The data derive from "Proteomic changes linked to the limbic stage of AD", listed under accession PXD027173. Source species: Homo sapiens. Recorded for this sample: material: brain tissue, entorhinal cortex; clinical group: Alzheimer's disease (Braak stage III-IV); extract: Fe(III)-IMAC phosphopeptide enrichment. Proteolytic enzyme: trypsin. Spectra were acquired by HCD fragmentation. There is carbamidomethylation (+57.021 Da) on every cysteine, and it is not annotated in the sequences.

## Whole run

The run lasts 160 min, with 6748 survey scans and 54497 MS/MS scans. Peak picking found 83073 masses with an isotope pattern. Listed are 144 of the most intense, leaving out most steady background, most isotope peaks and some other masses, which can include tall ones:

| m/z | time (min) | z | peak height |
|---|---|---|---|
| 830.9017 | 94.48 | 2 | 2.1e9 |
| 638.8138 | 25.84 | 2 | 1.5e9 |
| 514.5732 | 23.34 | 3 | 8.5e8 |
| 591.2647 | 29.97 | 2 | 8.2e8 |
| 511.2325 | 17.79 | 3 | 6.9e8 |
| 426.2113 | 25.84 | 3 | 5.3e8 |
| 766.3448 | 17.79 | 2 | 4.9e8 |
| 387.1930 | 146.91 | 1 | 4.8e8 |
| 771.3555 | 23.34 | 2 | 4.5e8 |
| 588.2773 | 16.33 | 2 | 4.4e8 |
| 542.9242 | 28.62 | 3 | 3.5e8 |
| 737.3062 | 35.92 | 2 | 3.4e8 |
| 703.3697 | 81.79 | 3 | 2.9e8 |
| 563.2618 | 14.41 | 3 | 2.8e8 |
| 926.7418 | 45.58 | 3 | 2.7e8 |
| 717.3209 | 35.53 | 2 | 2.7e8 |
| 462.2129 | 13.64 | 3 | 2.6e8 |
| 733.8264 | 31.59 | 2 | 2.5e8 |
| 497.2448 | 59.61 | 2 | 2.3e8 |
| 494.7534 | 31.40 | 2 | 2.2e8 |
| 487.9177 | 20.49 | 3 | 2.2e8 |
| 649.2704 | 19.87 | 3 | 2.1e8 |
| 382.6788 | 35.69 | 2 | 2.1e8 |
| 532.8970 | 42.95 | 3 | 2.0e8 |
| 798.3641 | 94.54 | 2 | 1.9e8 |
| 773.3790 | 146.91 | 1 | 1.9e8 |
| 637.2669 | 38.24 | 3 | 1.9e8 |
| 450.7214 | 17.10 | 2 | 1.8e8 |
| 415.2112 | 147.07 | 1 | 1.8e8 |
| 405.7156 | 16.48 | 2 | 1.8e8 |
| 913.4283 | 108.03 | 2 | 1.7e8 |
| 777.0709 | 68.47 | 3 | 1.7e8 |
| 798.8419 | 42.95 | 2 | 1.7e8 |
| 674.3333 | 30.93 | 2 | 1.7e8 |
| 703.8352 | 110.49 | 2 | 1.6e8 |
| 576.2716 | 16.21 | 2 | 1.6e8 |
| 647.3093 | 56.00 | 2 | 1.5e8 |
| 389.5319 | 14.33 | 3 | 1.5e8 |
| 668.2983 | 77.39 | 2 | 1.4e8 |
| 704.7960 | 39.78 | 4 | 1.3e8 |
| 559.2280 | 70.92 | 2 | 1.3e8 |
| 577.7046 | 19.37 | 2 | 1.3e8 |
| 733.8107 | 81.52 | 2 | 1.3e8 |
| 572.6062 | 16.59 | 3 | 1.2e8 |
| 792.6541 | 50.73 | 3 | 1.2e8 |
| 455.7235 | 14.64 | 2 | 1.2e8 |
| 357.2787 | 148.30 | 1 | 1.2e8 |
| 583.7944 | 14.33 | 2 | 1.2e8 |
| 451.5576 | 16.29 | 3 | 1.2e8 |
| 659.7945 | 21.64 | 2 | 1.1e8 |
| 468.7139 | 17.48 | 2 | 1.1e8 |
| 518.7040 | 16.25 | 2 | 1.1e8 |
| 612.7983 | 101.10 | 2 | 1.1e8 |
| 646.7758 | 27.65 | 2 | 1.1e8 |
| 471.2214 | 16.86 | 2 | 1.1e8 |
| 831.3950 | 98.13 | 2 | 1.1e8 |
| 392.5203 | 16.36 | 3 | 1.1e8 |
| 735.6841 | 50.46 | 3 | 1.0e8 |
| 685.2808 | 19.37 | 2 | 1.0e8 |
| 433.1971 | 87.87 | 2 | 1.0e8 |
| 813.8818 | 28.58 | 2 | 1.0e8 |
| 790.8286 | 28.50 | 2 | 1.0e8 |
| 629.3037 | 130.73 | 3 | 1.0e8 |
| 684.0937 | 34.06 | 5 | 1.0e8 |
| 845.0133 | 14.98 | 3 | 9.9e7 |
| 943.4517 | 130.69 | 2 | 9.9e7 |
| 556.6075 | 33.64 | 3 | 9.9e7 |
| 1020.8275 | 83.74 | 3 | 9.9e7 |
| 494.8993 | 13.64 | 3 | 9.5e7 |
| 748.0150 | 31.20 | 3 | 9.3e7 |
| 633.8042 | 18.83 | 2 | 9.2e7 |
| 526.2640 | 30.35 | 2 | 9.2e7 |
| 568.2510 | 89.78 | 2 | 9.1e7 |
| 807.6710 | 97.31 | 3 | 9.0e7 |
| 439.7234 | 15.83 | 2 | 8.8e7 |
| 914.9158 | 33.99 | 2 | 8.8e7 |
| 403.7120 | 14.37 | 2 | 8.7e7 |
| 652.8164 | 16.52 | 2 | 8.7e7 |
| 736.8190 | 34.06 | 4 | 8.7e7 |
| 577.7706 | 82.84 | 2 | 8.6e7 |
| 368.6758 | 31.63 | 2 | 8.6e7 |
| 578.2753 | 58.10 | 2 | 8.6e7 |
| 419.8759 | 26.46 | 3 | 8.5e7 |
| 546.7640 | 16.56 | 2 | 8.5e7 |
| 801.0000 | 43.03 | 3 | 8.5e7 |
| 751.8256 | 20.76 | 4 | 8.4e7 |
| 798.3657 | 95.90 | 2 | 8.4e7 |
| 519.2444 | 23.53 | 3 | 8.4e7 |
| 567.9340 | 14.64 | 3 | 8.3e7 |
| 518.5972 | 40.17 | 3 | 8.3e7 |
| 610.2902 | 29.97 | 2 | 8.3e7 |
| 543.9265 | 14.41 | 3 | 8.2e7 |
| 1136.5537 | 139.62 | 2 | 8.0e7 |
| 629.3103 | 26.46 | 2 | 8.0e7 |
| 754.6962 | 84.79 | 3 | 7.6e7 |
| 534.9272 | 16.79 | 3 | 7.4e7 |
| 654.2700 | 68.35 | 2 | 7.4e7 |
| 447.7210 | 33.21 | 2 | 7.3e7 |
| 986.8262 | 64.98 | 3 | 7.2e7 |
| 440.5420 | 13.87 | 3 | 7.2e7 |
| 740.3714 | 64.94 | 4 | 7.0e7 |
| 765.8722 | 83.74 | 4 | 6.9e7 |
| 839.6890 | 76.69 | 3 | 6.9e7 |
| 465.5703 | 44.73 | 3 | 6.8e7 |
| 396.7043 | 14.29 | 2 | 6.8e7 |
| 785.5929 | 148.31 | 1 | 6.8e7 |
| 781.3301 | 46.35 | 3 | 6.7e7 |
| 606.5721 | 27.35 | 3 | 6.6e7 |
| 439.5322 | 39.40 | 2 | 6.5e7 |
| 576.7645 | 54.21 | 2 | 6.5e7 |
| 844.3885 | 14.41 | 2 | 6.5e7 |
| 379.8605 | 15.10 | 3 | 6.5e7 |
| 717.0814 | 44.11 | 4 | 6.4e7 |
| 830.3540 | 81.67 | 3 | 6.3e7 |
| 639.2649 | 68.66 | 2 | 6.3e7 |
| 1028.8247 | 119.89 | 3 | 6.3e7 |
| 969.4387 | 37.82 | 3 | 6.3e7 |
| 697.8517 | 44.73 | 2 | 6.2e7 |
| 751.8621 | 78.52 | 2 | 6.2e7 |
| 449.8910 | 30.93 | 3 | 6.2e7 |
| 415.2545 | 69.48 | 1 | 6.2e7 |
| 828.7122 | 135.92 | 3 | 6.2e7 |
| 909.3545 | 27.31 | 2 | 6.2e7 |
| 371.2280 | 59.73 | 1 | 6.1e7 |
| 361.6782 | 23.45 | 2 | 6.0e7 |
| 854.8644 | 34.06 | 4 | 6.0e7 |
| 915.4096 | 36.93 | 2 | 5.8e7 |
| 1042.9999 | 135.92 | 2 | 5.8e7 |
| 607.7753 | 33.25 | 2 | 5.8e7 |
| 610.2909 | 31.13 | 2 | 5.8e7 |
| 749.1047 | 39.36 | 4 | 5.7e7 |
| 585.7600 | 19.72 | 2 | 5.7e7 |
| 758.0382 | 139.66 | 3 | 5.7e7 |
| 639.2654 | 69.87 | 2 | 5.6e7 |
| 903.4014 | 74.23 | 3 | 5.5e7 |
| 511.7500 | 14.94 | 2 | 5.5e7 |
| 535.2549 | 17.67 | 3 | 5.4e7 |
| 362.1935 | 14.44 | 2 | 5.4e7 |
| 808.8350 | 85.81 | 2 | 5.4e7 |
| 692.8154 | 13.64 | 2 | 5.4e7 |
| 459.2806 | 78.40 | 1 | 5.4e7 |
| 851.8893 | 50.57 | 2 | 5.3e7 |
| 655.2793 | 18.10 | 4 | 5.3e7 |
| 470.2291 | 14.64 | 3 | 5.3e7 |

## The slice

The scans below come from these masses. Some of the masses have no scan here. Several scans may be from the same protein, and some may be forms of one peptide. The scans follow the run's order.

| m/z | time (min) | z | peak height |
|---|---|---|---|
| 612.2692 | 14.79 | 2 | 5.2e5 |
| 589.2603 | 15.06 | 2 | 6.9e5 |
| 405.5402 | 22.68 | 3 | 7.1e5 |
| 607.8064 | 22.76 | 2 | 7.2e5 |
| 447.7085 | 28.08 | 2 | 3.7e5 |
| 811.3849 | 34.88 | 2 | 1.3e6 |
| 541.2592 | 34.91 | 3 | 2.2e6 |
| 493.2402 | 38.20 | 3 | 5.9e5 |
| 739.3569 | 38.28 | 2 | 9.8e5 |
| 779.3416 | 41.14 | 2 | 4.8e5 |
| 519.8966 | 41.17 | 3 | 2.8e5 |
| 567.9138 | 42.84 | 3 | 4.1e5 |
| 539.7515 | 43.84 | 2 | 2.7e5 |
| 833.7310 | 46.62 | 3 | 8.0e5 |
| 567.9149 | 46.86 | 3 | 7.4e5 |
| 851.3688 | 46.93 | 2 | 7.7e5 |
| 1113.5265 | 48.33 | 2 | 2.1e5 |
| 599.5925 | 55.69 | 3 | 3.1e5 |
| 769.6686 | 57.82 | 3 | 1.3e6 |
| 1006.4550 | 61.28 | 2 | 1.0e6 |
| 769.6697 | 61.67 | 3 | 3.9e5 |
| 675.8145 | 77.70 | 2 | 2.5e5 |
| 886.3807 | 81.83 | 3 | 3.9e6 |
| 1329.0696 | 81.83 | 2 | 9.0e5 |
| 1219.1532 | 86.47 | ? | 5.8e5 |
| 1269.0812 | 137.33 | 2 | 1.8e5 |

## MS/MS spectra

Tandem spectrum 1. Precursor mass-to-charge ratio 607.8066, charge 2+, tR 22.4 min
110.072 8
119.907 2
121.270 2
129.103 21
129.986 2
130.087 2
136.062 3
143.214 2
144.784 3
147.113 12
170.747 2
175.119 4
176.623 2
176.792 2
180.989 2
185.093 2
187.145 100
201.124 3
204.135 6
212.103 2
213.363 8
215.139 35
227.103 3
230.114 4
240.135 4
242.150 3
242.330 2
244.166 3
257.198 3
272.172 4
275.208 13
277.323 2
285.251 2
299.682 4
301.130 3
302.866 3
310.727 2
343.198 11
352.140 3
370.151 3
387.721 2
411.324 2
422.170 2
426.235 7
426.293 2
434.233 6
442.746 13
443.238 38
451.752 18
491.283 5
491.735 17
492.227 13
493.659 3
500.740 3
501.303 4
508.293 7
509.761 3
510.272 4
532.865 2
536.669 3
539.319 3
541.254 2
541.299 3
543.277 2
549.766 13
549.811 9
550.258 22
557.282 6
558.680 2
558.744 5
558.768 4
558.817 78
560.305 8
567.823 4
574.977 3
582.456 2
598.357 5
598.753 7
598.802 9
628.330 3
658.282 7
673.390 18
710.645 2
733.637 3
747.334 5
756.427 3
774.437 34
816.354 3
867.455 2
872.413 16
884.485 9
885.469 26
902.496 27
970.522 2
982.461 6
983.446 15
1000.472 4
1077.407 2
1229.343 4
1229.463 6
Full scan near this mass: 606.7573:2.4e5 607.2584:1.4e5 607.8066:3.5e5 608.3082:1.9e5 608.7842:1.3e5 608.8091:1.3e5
Top candidate: TLQTLS[Phospho]SEKK (confidence 98%)
Source protein: Serine/threonine-protein kinase DCLK1 (DCLK1, O15075)
Peak identities: 147.113 y1 | 275.208 y2 | 491.283 y4 | 658.282 y5 | 872.413 y7 | 1000.472 y8 | 500.740 y8++ | 557.282 y9++ | 215.139 b2 | 343.198 b3 | 129.103 y1-H2O | 130.087 y1-NH3 | 257.198 y2-H2O | 560.305 y5-H3PO4 | 673.390 y6-H3PO4 | 774.437 y7-H3PO4 | 387.721 y7-H3PO4++ | 902.496 y8-H3PO4 | 982.461 y8-H2O | 983.446 y8-NH3 | 451.752 y8-H3PO4++ | 491.735 y8-H2O++ | 492.227 y8-NH3++ | 508.293 y9-H3PO4++ | 426.235 b4-H2O | 539.319 b5-H2O | 970.522 b9-H3PO4 | 187.145 a2 | 558.817 p-H3PO4++ | 598.802 p-H2O++ | 212.103 internal-QT-H2O | 230.114 internal-QT | 242.150 internal-LQ

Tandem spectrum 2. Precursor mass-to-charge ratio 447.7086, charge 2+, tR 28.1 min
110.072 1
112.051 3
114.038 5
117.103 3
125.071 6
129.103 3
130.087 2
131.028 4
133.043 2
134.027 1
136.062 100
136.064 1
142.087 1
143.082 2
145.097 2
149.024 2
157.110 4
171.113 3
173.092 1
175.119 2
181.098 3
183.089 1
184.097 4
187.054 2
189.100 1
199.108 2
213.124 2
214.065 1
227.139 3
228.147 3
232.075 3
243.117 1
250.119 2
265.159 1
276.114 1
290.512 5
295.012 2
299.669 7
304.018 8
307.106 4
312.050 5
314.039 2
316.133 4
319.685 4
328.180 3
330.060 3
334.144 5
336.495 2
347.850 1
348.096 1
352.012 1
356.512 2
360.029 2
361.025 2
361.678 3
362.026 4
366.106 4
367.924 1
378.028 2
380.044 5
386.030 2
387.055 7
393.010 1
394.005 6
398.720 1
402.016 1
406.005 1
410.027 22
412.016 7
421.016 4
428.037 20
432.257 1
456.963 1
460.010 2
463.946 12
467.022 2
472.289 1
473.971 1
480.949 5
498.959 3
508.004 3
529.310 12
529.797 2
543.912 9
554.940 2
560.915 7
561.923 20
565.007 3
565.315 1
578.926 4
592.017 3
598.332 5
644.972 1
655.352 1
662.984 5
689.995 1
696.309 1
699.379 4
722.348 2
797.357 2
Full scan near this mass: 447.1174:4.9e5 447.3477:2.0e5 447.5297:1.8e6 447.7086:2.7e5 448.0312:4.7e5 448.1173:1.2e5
Top candidate: PTS[Phospho]PGSLR (confidence 75%)
Source protein: Serine/threonine-protein kinase DCLK1 (DCLK1, O15075) (or a close relative), if the peptide is right
Peak identities: 175.119 y1 | 432.257 y4 | 529.310 y5 | 265.159 y5++ | 696.309 y6 | 797.357 y7 | 199.108 b2 | 366.106 b3 | 157.110 y1-H2O | 598.332 y6-H3PO4 | 299.669 y6-H3PO4++ | 699.379 y7-H3PO4 | 181.098 b2-H2O | 348.096 b3-H2O | 171.113 a2 | 398.720 p-H3PO4++

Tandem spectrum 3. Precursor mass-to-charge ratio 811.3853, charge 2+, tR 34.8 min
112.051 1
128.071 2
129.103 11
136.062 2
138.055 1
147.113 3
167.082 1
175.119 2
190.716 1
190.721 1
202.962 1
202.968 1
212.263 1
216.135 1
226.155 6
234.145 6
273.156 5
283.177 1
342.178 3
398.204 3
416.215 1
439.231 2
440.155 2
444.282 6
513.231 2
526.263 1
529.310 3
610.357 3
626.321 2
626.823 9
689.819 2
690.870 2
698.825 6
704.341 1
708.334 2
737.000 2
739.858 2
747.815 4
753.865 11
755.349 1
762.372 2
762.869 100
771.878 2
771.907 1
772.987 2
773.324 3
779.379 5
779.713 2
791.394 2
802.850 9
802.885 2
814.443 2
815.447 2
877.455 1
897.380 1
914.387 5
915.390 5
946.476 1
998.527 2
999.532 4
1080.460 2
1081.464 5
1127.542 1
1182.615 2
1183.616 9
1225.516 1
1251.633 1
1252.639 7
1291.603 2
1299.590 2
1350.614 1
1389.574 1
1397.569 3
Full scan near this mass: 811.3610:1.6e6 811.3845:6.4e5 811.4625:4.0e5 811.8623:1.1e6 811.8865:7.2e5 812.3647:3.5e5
Top candidate: SGKS[Phospho]PSPSPTSPGSLR (confidence 90%)
Source protein: Serine/threonine-protein kinase DCLK1 (DCLK1, O15075)
Peak identities: 175.119 y1 | 529.310 y5 | 814.443 y8 | 998.527 y10 | 1182.615 y12 | 273.156 b3 | 440.155 b4 | 1251.633 y13-H3PO4 | 626.321 y13-H3PO4++ | 342.178 b4-H3PO4 | 439.231 b5-H3PO4 | 526.263 b6-H3PO4

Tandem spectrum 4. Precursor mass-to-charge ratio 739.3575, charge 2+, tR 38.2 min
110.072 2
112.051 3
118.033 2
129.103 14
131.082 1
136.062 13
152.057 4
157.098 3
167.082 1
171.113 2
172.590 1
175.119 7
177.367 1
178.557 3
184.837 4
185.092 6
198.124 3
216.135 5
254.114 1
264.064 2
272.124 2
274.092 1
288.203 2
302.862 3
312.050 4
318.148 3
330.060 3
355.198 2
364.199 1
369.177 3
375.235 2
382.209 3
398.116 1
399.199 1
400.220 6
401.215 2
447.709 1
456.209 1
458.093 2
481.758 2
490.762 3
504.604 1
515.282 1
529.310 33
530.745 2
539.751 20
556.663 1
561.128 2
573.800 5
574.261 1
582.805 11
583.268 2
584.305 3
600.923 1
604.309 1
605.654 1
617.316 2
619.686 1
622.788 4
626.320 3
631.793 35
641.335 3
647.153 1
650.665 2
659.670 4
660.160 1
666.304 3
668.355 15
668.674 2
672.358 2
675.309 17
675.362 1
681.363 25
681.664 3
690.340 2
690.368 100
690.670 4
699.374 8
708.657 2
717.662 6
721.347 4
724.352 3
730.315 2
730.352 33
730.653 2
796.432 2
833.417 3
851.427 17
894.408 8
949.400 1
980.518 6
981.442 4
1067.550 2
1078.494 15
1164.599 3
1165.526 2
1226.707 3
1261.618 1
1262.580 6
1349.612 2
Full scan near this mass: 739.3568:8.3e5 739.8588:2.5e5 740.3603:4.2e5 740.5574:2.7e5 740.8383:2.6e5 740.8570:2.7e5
Top candidate: KSPSPSPTS[Phospho]PGSLR (confidence 90%); KSPSPSPT[Phospho]SPGSLR (confidence 10%)
Source protein: Serine/threonine-protein kinase DCLK1 (DCLK1, O15075)
Peak identities, taking the likeliest candidate: 175.119 y1 | 288.203 y2 | 375.235 y3 | 529.310 y5 | 894.408 y8 | 447.709 y8++ | 981.442 y9 | 1078.494 y10 | 539.751 y10++ | 1165.526 y11 | 583.268 y11++ | 1262.580 y12 | 631.793 y12++ | 1349.612 y13 | 675.309 y13++ | 216.135 b2 | 400.220 b4 | 584.305 b6 | 681.363 b7 | 949.400 b9 | 699.374 y7-H3PO4 | 796.432 y8-H3PO4 | 980.518 y10-H3PO4 | 490.762 y10-H3PO4++ | 530.745 y10-H2O++ | 1067.550 y11-H3PO4 | 574.261 y11-H2O++ | 1164.599 y12-H3PO4 | 582.805 y12-H3PO4++ | 622.788 y12-H2O++ | 626.320 y13-H3PO4++ | 666.304 y13-H2O++ | 198.124 b2-H2O | 382.209 b4-H2O | 851.427 b9-H3PO4 | 690.368 p-H3PO4++ | 730.352 p-H2O++ | 157.098 internal-SP-CO | 167.082 internal-SP-H2O | 185.092 internal-SP | 254.114 internal-SPS-H2O | 272.124 internal-SPS | 355.198 internal-PGSL | 369.177 internal-SPSP

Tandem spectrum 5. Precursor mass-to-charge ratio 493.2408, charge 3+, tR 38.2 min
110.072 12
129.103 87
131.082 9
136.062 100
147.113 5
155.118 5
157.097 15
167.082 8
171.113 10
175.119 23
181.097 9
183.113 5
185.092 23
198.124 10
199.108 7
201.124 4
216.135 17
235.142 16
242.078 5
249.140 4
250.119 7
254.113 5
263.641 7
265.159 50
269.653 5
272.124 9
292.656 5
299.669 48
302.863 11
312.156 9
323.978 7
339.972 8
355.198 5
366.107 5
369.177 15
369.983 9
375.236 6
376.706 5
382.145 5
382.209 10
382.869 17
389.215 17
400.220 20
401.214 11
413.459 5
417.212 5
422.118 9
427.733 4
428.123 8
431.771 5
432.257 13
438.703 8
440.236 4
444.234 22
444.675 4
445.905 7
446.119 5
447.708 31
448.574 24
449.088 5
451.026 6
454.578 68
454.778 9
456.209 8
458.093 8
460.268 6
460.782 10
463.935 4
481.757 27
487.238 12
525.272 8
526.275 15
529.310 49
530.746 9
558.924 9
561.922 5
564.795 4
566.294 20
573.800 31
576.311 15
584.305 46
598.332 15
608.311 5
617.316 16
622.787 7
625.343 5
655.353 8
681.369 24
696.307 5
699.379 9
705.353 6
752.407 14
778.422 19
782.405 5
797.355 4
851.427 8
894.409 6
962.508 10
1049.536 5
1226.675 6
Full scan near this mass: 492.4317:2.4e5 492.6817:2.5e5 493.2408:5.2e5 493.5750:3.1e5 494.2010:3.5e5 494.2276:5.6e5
The same neutral mass as scan 4, in a different charge state and at about the same time. The peaks in common include that scan's b2, b4, b6, y1, y3, y5, y8 and y8++.
Top candidate: KSPSPSPTS[Phospho]PGSLR (confidence 99%)
Source protein: Serine/threonine-protein kinase DCLK1 (DCLK1, O15075)
Peak identities: 175.119 y1 | 375.236 y3 | 432.257 y4 | 529.310 y5 | 265.159 y5++ | 696.307 y6 | 797.355 y7 | 894.409 y8 | 447.708 y8++ | 216.135 b2 | 157.097 b3++ | 400.220 b4 | 249.140 b5++ | 584.305 b6 | 292.656 b6++ | 782.405 b8 | 598.332 y6-H3PO4 | 299.669 y6-H3PO4++ | 699.379 y7-H3PO4 | 438.703 y8-H2O++ | 530.746 y10-H2O++ | 622.787 y12-H2O++ | 198.124 b2-H2O | 199.108 b2-NH3 | 382.209 b4-H2O | 566.294 b6-H2O | 851.427 b9-H3PO4 | 487.238 p-H2O+++ | 254.113 internal-SPS-H2O | 272.124 internal-SPS | 355.198 internal-PGSL | 366.107 internal-PTS[Phospho] | 369.177 internal-SPSP

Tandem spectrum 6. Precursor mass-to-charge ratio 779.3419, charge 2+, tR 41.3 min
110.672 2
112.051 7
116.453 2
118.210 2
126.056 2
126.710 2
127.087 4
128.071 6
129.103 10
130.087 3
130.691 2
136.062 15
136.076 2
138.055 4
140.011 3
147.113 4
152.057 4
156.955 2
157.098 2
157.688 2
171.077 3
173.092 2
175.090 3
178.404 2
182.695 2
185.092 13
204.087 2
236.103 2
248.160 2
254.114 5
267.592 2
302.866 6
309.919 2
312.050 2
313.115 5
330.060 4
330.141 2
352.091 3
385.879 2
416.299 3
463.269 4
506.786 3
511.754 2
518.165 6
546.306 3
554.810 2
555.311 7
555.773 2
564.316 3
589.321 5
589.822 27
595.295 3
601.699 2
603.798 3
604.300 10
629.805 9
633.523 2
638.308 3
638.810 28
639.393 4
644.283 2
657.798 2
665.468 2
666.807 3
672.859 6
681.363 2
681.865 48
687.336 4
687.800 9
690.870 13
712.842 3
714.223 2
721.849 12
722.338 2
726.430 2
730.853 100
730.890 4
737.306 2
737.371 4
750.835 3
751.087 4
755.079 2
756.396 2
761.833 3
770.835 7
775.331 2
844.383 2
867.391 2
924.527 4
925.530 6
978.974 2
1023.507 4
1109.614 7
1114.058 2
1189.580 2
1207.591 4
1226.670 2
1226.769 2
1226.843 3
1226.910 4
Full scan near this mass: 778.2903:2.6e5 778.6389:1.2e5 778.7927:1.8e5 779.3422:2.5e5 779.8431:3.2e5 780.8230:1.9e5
Top candidate: SPS[Phospho]PSPTSPGS[Phospho]LRK (confidence 85%)
Source protein: Serine/threonine-protein kinase DCLK1 (DCLK1, O15075)
Peak identities: 147.113 y1 | 416.299 y3 | 737.371 y6 | 511.754 y9++ | 603.798 y11++ | 185.092 b2 | 352.091 b3 | 129.103 y1-H2O | 130.087 y1-NH3 | 639.393 y6-H3PO4 | 726.430 y7-H3PO4 | 924.527 y9-H3PO4 | 554.810 y11-H3PO4++ | 638.308 y12-H3PO4++ | 254.114 b3-H3PO4 | 518.165 b5-H2O | 157.098 a2

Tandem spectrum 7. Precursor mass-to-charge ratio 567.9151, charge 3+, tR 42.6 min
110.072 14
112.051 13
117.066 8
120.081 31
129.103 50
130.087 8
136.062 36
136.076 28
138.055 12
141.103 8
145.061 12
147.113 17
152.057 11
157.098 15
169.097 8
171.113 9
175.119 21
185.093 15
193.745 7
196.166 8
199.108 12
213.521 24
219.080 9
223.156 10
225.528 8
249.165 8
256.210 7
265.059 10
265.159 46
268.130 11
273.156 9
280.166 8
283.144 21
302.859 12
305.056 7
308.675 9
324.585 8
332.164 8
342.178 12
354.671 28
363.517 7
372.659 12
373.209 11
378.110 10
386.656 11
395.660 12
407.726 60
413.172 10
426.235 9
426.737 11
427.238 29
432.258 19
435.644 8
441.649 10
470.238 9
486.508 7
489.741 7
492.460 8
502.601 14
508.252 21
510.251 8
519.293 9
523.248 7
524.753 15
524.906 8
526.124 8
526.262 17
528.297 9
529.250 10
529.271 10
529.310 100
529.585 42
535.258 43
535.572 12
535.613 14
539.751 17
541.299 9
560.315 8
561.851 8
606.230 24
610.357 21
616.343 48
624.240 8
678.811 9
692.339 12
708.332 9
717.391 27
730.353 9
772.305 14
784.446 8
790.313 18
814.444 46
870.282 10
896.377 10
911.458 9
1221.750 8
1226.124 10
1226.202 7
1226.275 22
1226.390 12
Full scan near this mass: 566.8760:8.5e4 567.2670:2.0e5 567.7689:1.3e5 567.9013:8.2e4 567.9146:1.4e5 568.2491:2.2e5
Relative to scan 3, this peptide measures about 79.97 Da heavier. The peaks in common include scan 3's b3, y1, y5 and y8.
Top candidate: SGKS[Phospho]PSPS[Phospho]PTSPGSLR (confidence 90%); SGKSPS[Phospho]PS[Phospho]PTSPGSLR (confidence 5%)
Source protein: Serine/threonine-protein kinase DCLK1 (DCLK1, O15075)
Peak identities, taking the likeliest candidate: 175.119 y1 | 432.258 y4 | 529.310 y5 | 265.159 y5++ | 616.343 y6 | 308.675 y6++ | 717.391 y7 | 814.444 y8 | 407.726 y8++ | 539.751 y10++ | 145.061 b2 | 273.156 b3 | 624.240 b6 | 730.353 y14-H3PO4++ | 342.178 b4-H3PO4 | 526.262 b6-H3PO4 | 606.230 b6-H2O | 790.313 b8-H3PO4 | 870.282 b8-H2O | 395.660 b8-H3PO4++ | 435.644 b8-H2O++ | 117.066 a2 | 535.258 p-H3PO4+++

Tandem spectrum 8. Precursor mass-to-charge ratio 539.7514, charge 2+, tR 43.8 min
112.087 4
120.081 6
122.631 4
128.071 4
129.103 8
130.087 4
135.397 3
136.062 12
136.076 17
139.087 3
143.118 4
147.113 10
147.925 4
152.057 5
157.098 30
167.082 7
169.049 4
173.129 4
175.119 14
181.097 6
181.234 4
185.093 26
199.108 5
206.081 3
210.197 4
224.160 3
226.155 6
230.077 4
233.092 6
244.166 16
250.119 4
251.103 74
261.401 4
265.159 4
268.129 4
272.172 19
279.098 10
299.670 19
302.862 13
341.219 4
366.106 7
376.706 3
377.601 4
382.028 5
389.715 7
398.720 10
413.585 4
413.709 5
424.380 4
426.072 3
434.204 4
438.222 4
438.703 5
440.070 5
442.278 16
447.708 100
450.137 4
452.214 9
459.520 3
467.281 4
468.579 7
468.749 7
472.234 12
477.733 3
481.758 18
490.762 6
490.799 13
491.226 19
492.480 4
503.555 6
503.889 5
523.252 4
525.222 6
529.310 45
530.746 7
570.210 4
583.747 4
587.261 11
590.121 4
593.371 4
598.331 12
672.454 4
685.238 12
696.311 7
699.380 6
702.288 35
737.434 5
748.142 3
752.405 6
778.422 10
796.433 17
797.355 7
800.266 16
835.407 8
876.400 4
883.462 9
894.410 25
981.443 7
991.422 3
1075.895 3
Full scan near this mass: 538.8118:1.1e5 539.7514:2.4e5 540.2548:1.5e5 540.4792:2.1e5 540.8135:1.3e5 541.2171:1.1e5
Against scan 4, this peptide measures about 399.21 Da lighter. Shared peaks include that scan's y1, y5, y8, y8++ and y9. Moved by the same mass: scan 4's b6 to 185.093 (b2 here).
Top candidate: PSPTS[Phospho]PGSLR (confidence 99%)
Source protein: Serine/threonine-protein kinase DCLK1 (DCLK1, O15075)
Peak identities: 175.119 y1 | 529.310 y5 | 265.159 y5++ | 696.311 y6 | 797.355 y7 | 894.410 y8 | 447.708 y8++ | 981.443 y9 | 491.226 y9++ | 185.093 b2 | 598.331 y6-H3PO4 | 299.670 y6-H3PO4++ | 699.380 y7-H3PO4 | 796.433 y8-H3PO4 | 876.400 y8-H2O | 398.720 y8-H3PO4++ | 438.703 y8-H2O++ | 883.462 y9-H3PO4 | 167.082 b2-H2O | 452.214 b5-H3PO4 | 157.098 a2 | 490.762 p-H3PO4++ | 530.746 p-H2O++ | 181.097 internal-PT-H2O | 199.108 internal-PT | 366.106 internal-PTS[Phospho] | 112.087 Imm-R-NH3

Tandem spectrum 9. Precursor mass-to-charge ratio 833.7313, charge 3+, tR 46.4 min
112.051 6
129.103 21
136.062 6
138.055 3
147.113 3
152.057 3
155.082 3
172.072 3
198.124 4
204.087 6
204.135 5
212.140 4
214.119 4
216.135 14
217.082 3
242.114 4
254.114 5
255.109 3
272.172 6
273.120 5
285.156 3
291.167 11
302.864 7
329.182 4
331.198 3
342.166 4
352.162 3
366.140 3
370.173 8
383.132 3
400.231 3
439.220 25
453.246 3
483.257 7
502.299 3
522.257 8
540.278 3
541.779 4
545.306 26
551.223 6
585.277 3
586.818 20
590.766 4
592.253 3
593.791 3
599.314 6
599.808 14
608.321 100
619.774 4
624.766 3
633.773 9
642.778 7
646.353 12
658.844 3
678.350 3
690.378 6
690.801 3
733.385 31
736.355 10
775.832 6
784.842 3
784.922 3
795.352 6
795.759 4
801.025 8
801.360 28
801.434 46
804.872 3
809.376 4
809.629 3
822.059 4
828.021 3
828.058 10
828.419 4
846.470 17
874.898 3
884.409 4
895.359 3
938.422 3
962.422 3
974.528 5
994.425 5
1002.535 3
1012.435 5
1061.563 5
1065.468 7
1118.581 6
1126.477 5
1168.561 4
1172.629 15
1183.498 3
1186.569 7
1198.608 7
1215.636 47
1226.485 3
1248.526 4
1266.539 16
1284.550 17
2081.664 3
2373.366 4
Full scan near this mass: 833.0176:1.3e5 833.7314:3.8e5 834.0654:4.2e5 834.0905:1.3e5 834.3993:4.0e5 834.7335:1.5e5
Top candidate: SKS[Phospho]PASTSSVNGTPGSQ[Deamidated]LSTPRSGK (confidence 90%)
Source protein: Serine/threonine-protein kinase DCLK1 (DCLK1, O15075)
Peak identities: 147.113 y1 | 204.135 y2 | 291.167 y3 | 974.528 y9 | 1061.563 y10 | 1118.581 y11 | 1215.636 y12 | 608.321 y12++ | 658.844 y13++ | 216.135 b2 | 383.132 b3 | 551.223 b5 | 1012.435 b10 | 1126.477 b11 | 1183.498 b12 | 592.253 b12++ | 1284.550 b13 | 642.778 b13++ | 129.103 y1-H2O | 1198.608 y12-NH3 | 599.314 y12-H2O++ | 599.808 y12-NH3++ | 678.350 y14-H2O++ | 828.419 y17-H2O++ | 198.124 b2-H2O | 285.156 b3-H3PO4 | 453.246 b5-H3PO4 | 540.278 b6-H3PO4 | 895.359 b9-H2O | 994.425 b10-H2O | 1186.569 b13-H3PO4 | 1266.539 b13-H2O | 593.791 b13-H3PO4++ | 633.773 b13-H2O++ | 828.058 p-NH3+++ | 155.082 internal-PG | 172.072 internal-NG | 214.119 internal-VN | 217.082 internal-SQ[Deamidated] | 242.114 internal-PGS | 255.109 internal-NGT-H2O | 273.120 internal-NGT | 370.173 internal-NGTP

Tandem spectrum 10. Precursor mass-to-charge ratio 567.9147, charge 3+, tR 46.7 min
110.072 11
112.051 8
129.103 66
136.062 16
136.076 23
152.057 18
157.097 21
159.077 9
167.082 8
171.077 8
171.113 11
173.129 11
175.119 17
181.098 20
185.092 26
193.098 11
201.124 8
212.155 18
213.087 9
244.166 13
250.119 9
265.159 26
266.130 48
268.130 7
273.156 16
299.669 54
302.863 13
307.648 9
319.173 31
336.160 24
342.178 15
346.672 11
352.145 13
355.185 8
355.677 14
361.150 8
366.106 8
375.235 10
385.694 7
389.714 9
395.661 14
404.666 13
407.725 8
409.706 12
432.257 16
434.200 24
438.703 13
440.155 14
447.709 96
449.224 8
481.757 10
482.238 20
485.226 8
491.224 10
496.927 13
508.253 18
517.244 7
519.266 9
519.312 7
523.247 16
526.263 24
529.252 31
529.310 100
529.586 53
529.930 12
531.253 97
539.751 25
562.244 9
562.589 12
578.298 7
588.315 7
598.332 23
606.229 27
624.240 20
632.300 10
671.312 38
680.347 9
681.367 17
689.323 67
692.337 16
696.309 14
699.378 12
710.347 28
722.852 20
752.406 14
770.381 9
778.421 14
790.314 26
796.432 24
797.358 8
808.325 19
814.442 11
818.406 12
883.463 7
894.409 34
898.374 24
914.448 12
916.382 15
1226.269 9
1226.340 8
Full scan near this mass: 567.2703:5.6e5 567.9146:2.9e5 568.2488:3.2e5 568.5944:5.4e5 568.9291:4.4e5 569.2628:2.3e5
Same precursor as scan 7, but 4 min later. A modification may sit on another residue here, which would move the fragments between the two sites. The peaks in common include that scan's b3, b6, y1, y4, y5, y5++ and y10++.
Top candidate: SGKS[Phospho]PSPSPTS[Phospho]PGSLR (confidence 90%); S[Phospho]GKSPSPSPTS[Phospho]PGSLR (confidence 5%)
Source protein: Serine/threonine-protein kinase DCLK1 (DCLK1, O15075)
Peak identities, taking the likeliest candidate: 175.119 y1 | 375.235 y3 | 432.257 y4 | 529.310 y5 | 265.159 y5++ | 696.309 y6 | 797.358 y7 | 894.409 y8 | 447.709 y8++ | 491.224 y9++ | 539.751 y10++ | 273.156 b3 | 440.155 b4 | 624.240 b6 | 361.150 b7++ | 808.325 b8 | 404.666 b8++ | 598.332 y6-H3PO4 | 299.669 y6-H3PO4++ | 699.378 y7-H3PO4 | 796.432 y8-H3PO4 | 438.703 y8-H2O++ | 883.463 y9-H3PO4 | 342.178 b4-H3PO4 | 526.263 b6-H3PO4 | 606.229 b6-H2O | 352.145 b7-H2O++ | 710.347 b8-H3PO4 | 790.314 b8-H2O | 355.677 b8-H3PO4++ | 395.661 b8-H2O++ | 562.244 p-NH3+++ | 366.106 internal-PTS[Phospho]

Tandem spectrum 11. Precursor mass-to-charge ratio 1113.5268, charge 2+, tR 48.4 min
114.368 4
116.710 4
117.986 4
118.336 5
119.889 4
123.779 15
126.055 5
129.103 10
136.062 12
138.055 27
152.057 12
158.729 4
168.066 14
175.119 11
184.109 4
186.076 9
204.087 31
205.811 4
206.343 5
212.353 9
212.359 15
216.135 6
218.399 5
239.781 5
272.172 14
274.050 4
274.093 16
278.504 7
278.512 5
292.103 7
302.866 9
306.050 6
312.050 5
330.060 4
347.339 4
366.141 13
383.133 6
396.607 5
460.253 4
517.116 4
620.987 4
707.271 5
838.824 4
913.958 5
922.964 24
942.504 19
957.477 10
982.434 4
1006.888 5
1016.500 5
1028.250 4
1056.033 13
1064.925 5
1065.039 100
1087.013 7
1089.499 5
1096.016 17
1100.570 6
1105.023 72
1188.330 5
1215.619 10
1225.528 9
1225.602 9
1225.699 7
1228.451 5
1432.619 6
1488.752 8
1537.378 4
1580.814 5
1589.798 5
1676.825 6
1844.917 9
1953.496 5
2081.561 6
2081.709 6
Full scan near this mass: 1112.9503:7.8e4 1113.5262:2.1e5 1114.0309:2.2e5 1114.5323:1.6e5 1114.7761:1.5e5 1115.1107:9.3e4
Relative to scan 9, the neutral mass is about 273.13 Da lighter. The peaks in common include that scan's b2 and b3. Moved by the same mass: scan 9's y12 to 942.504 (y9 here).
Top candidate: SKS[Phospho]PASTSSVNGTPGSQLSTPR (confidence 75%); S[Phospho]KSPASTSSVNGTPGSQLSTPR (confidence 5%)
Source protein: Serine/threonine-protein kinase DCLK1 (DCLK1, O15075), if the peptide is right
Peak identities, taking the likeliest candidate: 175.119 y1 | 272.172 y2 | 460.253 y4 | 942.504 y9 | 1100.570 y11 | 216.135 b2 | 383.133 b3

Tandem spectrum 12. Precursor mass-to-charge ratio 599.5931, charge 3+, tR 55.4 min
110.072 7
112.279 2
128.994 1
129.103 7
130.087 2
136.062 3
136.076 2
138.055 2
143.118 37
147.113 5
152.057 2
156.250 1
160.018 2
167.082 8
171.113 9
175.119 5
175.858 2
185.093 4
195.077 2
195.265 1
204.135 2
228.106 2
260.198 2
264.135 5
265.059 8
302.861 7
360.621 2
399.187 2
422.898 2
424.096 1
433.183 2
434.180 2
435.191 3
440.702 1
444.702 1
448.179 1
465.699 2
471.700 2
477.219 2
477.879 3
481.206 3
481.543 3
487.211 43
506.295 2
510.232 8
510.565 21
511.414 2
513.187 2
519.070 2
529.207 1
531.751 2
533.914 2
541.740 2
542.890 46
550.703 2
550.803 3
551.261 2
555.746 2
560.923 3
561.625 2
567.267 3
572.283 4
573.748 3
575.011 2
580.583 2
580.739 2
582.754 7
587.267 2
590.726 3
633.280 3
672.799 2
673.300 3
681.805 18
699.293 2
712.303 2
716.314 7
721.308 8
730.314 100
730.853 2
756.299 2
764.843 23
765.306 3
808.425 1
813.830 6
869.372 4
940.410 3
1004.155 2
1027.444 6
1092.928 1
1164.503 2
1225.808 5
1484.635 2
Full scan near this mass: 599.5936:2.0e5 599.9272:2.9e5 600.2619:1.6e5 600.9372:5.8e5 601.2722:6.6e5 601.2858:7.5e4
Top candidate: GLPS[Phospho]PTHSAHCSFYR (confidence 99%)
Source protein: Serine/threonine-protein kinase DCLK1 (DCLK1, O15075) (or a close relative)
Peak identities: 175.119 y1 | 572.283 y4 | 869.372 y6 | 435.191 y6++ | 940.410 y7 | 1027.444 y8 | 1164.503 y9 | 582.754 y9++ | 633.280 y10++ | 681.805 y11++ | 765.306 y12++ | 813.830 y13++ | 542.890 y13+++ | 580.583 y14+++ | 171.113 b2 | 573.748 y9-H2O++ | 672.799 y11-H2O++ | 716.314 y12-H3PO4++ | 756.299 y12-H2O++ | 764.843 y13-H3PO4++ | 143.118 a2 | 110.072 Imm-H | 136.076 Imm-Y | 673.300 y11-H2O++ isotope

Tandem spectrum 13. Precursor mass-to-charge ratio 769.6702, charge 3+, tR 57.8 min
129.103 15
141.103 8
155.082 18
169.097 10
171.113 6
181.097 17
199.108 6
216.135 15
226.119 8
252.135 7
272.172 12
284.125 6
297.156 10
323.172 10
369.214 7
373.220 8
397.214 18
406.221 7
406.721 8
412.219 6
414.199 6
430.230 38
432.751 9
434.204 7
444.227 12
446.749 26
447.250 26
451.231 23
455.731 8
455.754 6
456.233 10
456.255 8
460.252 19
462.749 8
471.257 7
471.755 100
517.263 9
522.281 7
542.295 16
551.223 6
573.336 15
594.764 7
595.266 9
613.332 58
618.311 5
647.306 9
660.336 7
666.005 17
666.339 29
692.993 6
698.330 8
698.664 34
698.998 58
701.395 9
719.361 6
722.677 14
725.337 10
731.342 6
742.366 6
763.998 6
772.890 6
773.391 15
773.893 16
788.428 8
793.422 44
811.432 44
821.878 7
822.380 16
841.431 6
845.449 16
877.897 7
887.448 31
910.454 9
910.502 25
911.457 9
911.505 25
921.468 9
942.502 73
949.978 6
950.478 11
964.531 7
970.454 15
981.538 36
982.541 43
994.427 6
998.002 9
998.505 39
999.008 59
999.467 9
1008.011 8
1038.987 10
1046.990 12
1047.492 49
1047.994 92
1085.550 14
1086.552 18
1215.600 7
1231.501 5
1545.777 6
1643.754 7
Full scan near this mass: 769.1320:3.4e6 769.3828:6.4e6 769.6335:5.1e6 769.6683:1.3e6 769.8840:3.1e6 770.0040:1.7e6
Top candidate: SKS[Phospho]PASTS[Phospho]SVN[Deamidated]GTPGSQLSTPR (confidence 90%)
Source protein: Serine/threonine-protein kinase DCLK1 (DCLK1, O15075)
Peak identities: 272.172 y2 | 373.220 y3 | 460.252 y4 | 573.336 y5 | 701.395 y6 | 788.428 y7 | 845.449 y8 | 942.502 y9 | 471.755 y9++ | 522.281 y10++ | 1215.600 y12 | 216.135 b2 | 551.223 b5 | 462.749 y9-H2O++ | 199.108 b2-NH3 | 994.427 b10-H3PO4 | 763.998 p-NH3+++

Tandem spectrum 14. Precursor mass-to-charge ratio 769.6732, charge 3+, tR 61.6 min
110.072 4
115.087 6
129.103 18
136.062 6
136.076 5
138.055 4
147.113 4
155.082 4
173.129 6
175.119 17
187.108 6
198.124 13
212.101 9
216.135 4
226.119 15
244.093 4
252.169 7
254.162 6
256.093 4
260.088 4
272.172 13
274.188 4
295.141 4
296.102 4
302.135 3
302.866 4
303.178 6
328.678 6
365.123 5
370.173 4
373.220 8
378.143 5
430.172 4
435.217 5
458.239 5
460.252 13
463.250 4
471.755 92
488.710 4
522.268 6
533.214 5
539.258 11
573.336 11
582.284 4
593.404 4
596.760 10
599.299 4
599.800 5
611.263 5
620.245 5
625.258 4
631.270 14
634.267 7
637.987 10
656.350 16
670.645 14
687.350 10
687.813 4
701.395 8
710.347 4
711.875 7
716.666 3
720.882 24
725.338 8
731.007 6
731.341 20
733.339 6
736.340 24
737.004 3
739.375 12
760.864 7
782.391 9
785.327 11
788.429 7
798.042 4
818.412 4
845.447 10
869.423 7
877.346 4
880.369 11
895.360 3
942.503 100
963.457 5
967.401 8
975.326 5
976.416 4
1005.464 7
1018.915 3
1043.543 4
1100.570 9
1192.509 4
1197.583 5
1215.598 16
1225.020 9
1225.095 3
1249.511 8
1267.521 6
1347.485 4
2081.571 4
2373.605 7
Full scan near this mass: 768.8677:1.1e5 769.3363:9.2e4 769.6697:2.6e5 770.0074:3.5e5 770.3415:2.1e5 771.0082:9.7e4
Same precursor as scan 13, but 4 min later. A modification may sit on another residue here, which would move the fragments between the two sites. Shared peaks include that scan's y4, y5, y6, y7, y8, y9, y9++ and y12.
Top candidate: SKS[Phospho]PAS[Phospho]TSSVN[Deamidated]GTPGSQLSTPR (confidence 90%)
Source protein: Serine/threonine-protein kinase DCLK1 (DCLK1, O15075)
Peak identities: 175.119 y1 | 272.172 y2 | 373.220 y3 | 460.252 y4 | 573.336 y5 | 701.395 y6 | 788.429 y7 | 845.447 y8 | 942.503 y9 | 471.755 y9++ | 1043.543 y10 | 1100.570 y11 | 1215.598 y12 | 216.135 b2 | 254.162 y2-H2O | 1197.583 y12-H2O | 599.299 y12-H2O++ | 198.124 b2-H2O | 365.123 b3-H2O | 533.214 b5-H2O | 620.245 b6-H3PO4 | 895.360 b9-H3PO4 | 975.326 b9-H2O | 1267.521 b13-H3PO4 | 1347.485 b13-H2O | 634.267 b13-H3PO4++ | 737.004 p-H3PO4+++ | 155.082 internal-PG | 187.108 internal-SV | 296.102 internal-KS[Phospho] | 302.135 internal-SVN[Deamidated] | 370.173 internal-PGSQ | 599.800 y12-H2O++ isotope

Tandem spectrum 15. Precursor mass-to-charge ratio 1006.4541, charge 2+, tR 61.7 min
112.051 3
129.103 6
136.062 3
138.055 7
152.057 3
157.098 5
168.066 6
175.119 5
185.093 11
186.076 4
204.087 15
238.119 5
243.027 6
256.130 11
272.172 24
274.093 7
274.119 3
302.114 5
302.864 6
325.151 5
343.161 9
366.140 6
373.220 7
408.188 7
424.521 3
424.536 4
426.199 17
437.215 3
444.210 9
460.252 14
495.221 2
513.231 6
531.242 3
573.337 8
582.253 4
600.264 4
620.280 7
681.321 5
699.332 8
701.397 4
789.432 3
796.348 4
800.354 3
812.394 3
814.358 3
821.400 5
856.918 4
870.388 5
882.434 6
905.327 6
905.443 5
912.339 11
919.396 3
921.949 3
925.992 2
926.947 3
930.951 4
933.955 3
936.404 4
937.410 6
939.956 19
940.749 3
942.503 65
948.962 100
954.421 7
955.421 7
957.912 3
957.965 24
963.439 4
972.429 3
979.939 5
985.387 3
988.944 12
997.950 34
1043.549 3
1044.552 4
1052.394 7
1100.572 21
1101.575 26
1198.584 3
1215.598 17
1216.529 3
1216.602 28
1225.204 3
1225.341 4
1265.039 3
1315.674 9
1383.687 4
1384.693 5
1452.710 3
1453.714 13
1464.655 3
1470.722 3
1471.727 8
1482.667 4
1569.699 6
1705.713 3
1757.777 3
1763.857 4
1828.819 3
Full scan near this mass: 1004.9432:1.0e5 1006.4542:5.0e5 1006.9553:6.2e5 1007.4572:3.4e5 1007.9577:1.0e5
Relative to scan 13, this peptide measures about 295.10 Da lighter. Shared peaks include scan 13's y2, y3, y4, y5, y6, y9 and y12. Shifted by that mass: scan 13's b5 to 256.130 (b3 here).
Top candidate: SPASTSS[Phospho]VN[Deamidated]GTPGSQLSTPR (confidence 90%)
Source protein: Serine/threonine-protein kinase DCLK1 (DCLK1, O15075)
Peak identities: 175.119 y1 | 272.172 y2 | 373.220 y3 | 460.252 y4 | 573.337 y5 | 701.397 y6 | 942.503 y9 | 1043.549 y10 | 1100.572 y11 | 1215.598 y12 | 185.093 b2 | 256.130 b3 | 343.161 b4 | 444.210 b5 | 531.242 b6 | 912.339 b9 | 1383.687 y14-H3PO4 | 1470.722 y15-H3PO4 | 870.388 y17-NH3++ | 954.421 y19-NH3++ | 238.119 b3-H2O | 325.151 b4-H2O | 426.199 b5-H2O | 513.231 b6-H2O | 600.264 b7-H3PO4 | 699.332 b8-H3PO4 | 814.358 b9-H3PO4 | 972.429 b11-H3PO4 | 1052.394 b11-H2O | 157.098 a2 | 997.950 p-NH3++ | 1044.552 y10 isotope | 1101.575 y11 isotope | 1384.693 y14-H3PO4 isotope

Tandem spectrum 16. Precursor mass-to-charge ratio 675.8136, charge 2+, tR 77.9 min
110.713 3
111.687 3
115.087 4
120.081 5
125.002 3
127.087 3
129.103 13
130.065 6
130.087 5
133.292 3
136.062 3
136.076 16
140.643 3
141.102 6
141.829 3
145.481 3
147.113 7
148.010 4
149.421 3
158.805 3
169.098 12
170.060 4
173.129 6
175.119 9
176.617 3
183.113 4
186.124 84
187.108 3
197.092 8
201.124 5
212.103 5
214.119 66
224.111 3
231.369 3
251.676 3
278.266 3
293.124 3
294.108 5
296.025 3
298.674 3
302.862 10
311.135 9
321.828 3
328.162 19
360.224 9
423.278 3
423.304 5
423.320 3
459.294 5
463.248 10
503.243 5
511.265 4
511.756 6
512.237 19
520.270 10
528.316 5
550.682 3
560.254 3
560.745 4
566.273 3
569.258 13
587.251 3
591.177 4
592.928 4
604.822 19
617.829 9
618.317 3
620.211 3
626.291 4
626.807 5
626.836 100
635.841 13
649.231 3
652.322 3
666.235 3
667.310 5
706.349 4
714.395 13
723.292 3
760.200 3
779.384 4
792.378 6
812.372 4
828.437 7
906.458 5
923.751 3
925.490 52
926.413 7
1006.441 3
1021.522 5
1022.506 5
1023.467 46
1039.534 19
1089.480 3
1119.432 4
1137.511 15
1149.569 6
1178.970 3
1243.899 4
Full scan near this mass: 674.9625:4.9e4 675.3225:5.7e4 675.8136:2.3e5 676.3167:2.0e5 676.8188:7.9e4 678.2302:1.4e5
Top candidate: NVNPNWS[Phospho]VNVK (confidence 99%)
Source protein: Serine/threonine-protein kinase DCLK1 (DCLK1, O15075) (or a close relative)
Peak identities: 147.113 y1 | 360.224 y3 | 459.294 y4 | 626.291 y5 | 812.372 y6 | 926.413 y7 | 1023.467 y8 | 512.237 y8++ | 1137.511 y9 | 569.258 y9++ | 214.119 b2 | 328.162 b3 | 129.103 y1-H2O | 130.087 y1-NH3 | 528.316 y5-H3PO4 | 714.395 y6-H3PO4 | 828.437 y7-H3PO4 | 925.490 y8-H3PO4 | 1006.441 y8-NH3 | 463.248 y8-H3PO4++ | 1039.534 y9-H3PO4 | 520.270 y9-H3PO4++ | 560.254 y9-H2O++ | 560.745 y9-NH3++ | 197.092 b2-NH3 | 311.135 b3-NH3 | 186.124 a2 | 212.103 internal-NP

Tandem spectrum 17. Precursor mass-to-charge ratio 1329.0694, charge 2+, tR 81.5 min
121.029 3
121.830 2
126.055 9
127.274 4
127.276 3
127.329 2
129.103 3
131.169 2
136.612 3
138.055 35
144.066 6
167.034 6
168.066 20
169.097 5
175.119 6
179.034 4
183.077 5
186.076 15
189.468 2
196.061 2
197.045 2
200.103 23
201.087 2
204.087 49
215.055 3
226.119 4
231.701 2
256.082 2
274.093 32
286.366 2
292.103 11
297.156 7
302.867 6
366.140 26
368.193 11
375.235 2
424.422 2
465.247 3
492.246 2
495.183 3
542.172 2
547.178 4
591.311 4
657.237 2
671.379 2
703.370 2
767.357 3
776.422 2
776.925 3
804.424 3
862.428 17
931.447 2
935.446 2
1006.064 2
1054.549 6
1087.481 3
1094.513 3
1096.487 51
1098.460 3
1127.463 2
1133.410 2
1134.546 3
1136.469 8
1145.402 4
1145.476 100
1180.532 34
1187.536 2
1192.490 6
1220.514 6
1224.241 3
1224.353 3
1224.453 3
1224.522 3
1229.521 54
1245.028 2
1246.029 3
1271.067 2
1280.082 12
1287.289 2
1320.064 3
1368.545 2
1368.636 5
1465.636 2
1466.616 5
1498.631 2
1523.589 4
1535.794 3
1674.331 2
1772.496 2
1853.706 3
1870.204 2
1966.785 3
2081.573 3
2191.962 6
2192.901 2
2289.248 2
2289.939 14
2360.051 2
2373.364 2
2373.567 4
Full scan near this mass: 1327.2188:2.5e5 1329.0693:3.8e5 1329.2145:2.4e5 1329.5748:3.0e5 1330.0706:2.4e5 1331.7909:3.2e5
Top candidate: AQPAPPELNSESEDYS[Phospho]PSSSETVR (confidence 99%)
Source protein: Serine/threonine-protein kinase DCLK1 (DCLK1, O15075)
Peak identities: 175.119 y1 | 375.235 y3 | 591.311 y5 | 862.428 y8 | 1192.490 y10 | 1523.589 y13 | 1853.706 y16 | 1966.785 y17 | 2192.901 y19 | 2289.939 y20 | 1145.476 y20++ | 1229.521 y22++ | 200.103 b2 | 297.156 b3 | 368.193 b4 | 465.247 b5 | 804.424 b8 | 1134.546 b11 | 1465.636 b14 | 931.447 y9-H3PO4 | 1094.513 y10-H3PO4 | 2191.962 y20-H3PO4 | 1096.487 y20-H3PO4++ | 1136.469 y20-H2O++ | 2360.051 y22-H3PO4 | 1180.532 y22-H3PO4++ | 1220.514 y22-H2O++ | 183.077 b2-NH3 | 1280.082 p-H3PO4++ | 1320.064 p-H2O++ | 169.097 internal-PA | 226.119 internal-QP | 492.246 internal-PAPPE

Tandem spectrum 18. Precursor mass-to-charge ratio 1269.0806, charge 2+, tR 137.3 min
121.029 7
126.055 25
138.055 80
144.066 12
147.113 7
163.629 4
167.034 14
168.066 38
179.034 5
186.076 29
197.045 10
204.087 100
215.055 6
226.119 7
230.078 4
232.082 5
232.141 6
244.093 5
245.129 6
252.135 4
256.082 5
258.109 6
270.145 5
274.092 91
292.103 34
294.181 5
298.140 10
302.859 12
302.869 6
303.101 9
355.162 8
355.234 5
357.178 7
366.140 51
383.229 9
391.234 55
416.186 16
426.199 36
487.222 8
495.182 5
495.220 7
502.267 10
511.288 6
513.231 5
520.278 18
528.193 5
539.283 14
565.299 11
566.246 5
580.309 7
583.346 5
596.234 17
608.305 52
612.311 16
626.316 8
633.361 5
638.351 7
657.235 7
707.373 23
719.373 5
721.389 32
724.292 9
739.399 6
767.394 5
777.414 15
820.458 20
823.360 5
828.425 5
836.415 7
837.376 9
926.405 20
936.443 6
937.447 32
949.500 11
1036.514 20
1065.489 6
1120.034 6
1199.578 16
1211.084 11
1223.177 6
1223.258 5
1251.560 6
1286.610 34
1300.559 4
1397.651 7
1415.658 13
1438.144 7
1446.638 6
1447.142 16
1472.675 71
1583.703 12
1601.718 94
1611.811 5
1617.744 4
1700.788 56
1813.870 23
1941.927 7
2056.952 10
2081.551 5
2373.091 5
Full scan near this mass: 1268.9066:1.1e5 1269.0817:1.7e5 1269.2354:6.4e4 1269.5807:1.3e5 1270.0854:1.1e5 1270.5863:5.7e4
Top candidate: ISS[Phospho]LDQLVEGESYVCGSIEPFK (confidence 75%); IS[Phospho]SLDQLVEGESYVCGSIEPFK (confidence 20%)
Source protein: Serine/threonine-protein kinase DCLK1 (DCLK1, O15075)
Peak identities, taking the likeliest candidate: 147.113 y1 | 294.181 y2 | 391.234 y3 | 520.278 y4 | 633.361 y5 | 777.414 y7 | 937.447 y8 | 1036.514 y9 | 1199.578 y10 | 1286.610 y11 | 1415.658 y12 | 1472.675 y13 | 1601.718 y14 | 1700.788 y15 | 1813.870 y16 | 1941.927 y17 | 2056.952 y18 | 596.234 b5 | 724.292 b6 | 837.376 b7 | 936.443 b8 | 1065.489 b9 | 1251.560 b11 | 502.267 y4-H2O | 1397.651 y12-H2O | 1120.034 y20-H3PO4++ | 270.145 b3-H3PO4 | 383.229 b4-H3PO4 | 626.316 b6-H3PO4 | 739.399 b7-H3PO4 | 1583.703 b14-NH3 | 357.178 internal-LDQ

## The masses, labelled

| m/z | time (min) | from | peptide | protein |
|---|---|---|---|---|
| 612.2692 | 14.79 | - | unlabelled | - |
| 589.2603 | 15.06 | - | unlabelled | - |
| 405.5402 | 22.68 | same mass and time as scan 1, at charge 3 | TLQTLS[Phospho]SEKK | DCLK1 |
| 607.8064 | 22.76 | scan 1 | TLQTLS[Phospho]SEKK | DCLK1 |
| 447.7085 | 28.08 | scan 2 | PTS[Phospho]PGSLR (uncertain) | DCLK1 (or a close relative), if the peptide is right |
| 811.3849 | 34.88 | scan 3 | SGKS[Phospho]PSPSPTSPGSLR | DCLK1 |
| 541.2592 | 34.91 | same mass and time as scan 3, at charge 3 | SGKS[Phospho]PSPSPTSPGSLR | DCLK1 |
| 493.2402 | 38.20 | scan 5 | KSPSPSPTS[Phospho]PGSLR | DCLK1 |
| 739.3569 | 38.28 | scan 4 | KSPSPSPTS[Phospho]PGSLR (site uncertain) | DCLK1 |
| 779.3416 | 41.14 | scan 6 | SPS[Phospho]PSPTSPGS[Phospho]LRK | DCLK1 |
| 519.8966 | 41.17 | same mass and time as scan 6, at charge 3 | SPS[Phospho]PSPTSPGS[Phospho]LRK | DCLK1 |
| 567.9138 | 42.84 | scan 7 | SGKS[Phospho]PSPS[Phospho]PTSPGSLR (site uncertain) | DCLK1 |
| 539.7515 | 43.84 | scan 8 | PSPTS[Phospho]PGSLR | DCLK1 |
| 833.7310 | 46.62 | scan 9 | SKS[Phospho]PASTSSVNGTPGSQ[Deamidated]LSTPRSGK | DCLK1 |
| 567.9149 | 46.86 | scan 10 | SGKS[Phospho]PSPSPTS[Phospho]PGSLR (site uncertain) | DCLK1 |
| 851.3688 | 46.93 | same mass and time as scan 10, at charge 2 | SGKS[Phospho]PSPSPTS[Phospho]PGSLR (site uncertain) | DCLK1 |
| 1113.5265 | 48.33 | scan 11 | SKS[Phospho]PASTSSVNGTPGSQLSTPR (uncertain) | DCLK1, if the peptide is right |
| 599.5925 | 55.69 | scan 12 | GLPS[Phospho]PTHSAHCSFYR | DCLK1 (or a close relative) |
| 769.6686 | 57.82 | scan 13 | SKS[Phospho]PASTS[Phospho]SVN[Deamidated]GTPGSQLSTPR | DCLK1 |
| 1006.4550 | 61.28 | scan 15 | SPASTSS[Phospho]VN[Deamidated]GTPGSQLSTPR | DCLK1 |
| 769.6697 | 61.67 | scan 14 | SKS[Phospho]PAS[Phospho]TSSVN[Deamidated]GTPGSQLSTPR | DCLK1 |
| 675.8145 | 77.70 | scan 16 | NVNPNWS[Phospho]VNVK | DCLK1 (or a close relative) |
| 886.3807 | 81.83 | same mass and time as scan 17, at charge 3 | AQPAPPELNSESEDYS[Phospho]PSSSETVR | DCLK1 |
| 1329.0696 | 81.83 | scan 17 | AQPAPPELNSESEDYS[Phospho]PSSSETVR | DCLK1 |
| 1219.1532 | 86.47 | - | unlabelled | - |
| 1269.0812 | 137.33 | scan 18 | ISS[Phospho]LDQLVEGESYVCGSIEPFK (site uncertain) | DCLK1 |

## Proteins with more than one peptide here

- Scans 1, 3, 4, 5, 6, 7, 8, 9, 10, 12, 13, 14, 15, 16, 17 and 18: 12 peptides of Serine/threonine-protein kinase DCLK1 (DCLK1, O15075). These scans cover residues 29-43, 46-55, 117-138, 145-155, 305-343 and 711-734 of its 740 residues. 2 of the peptides could also come from a close relative. Scans 2 and 11 may belong here too.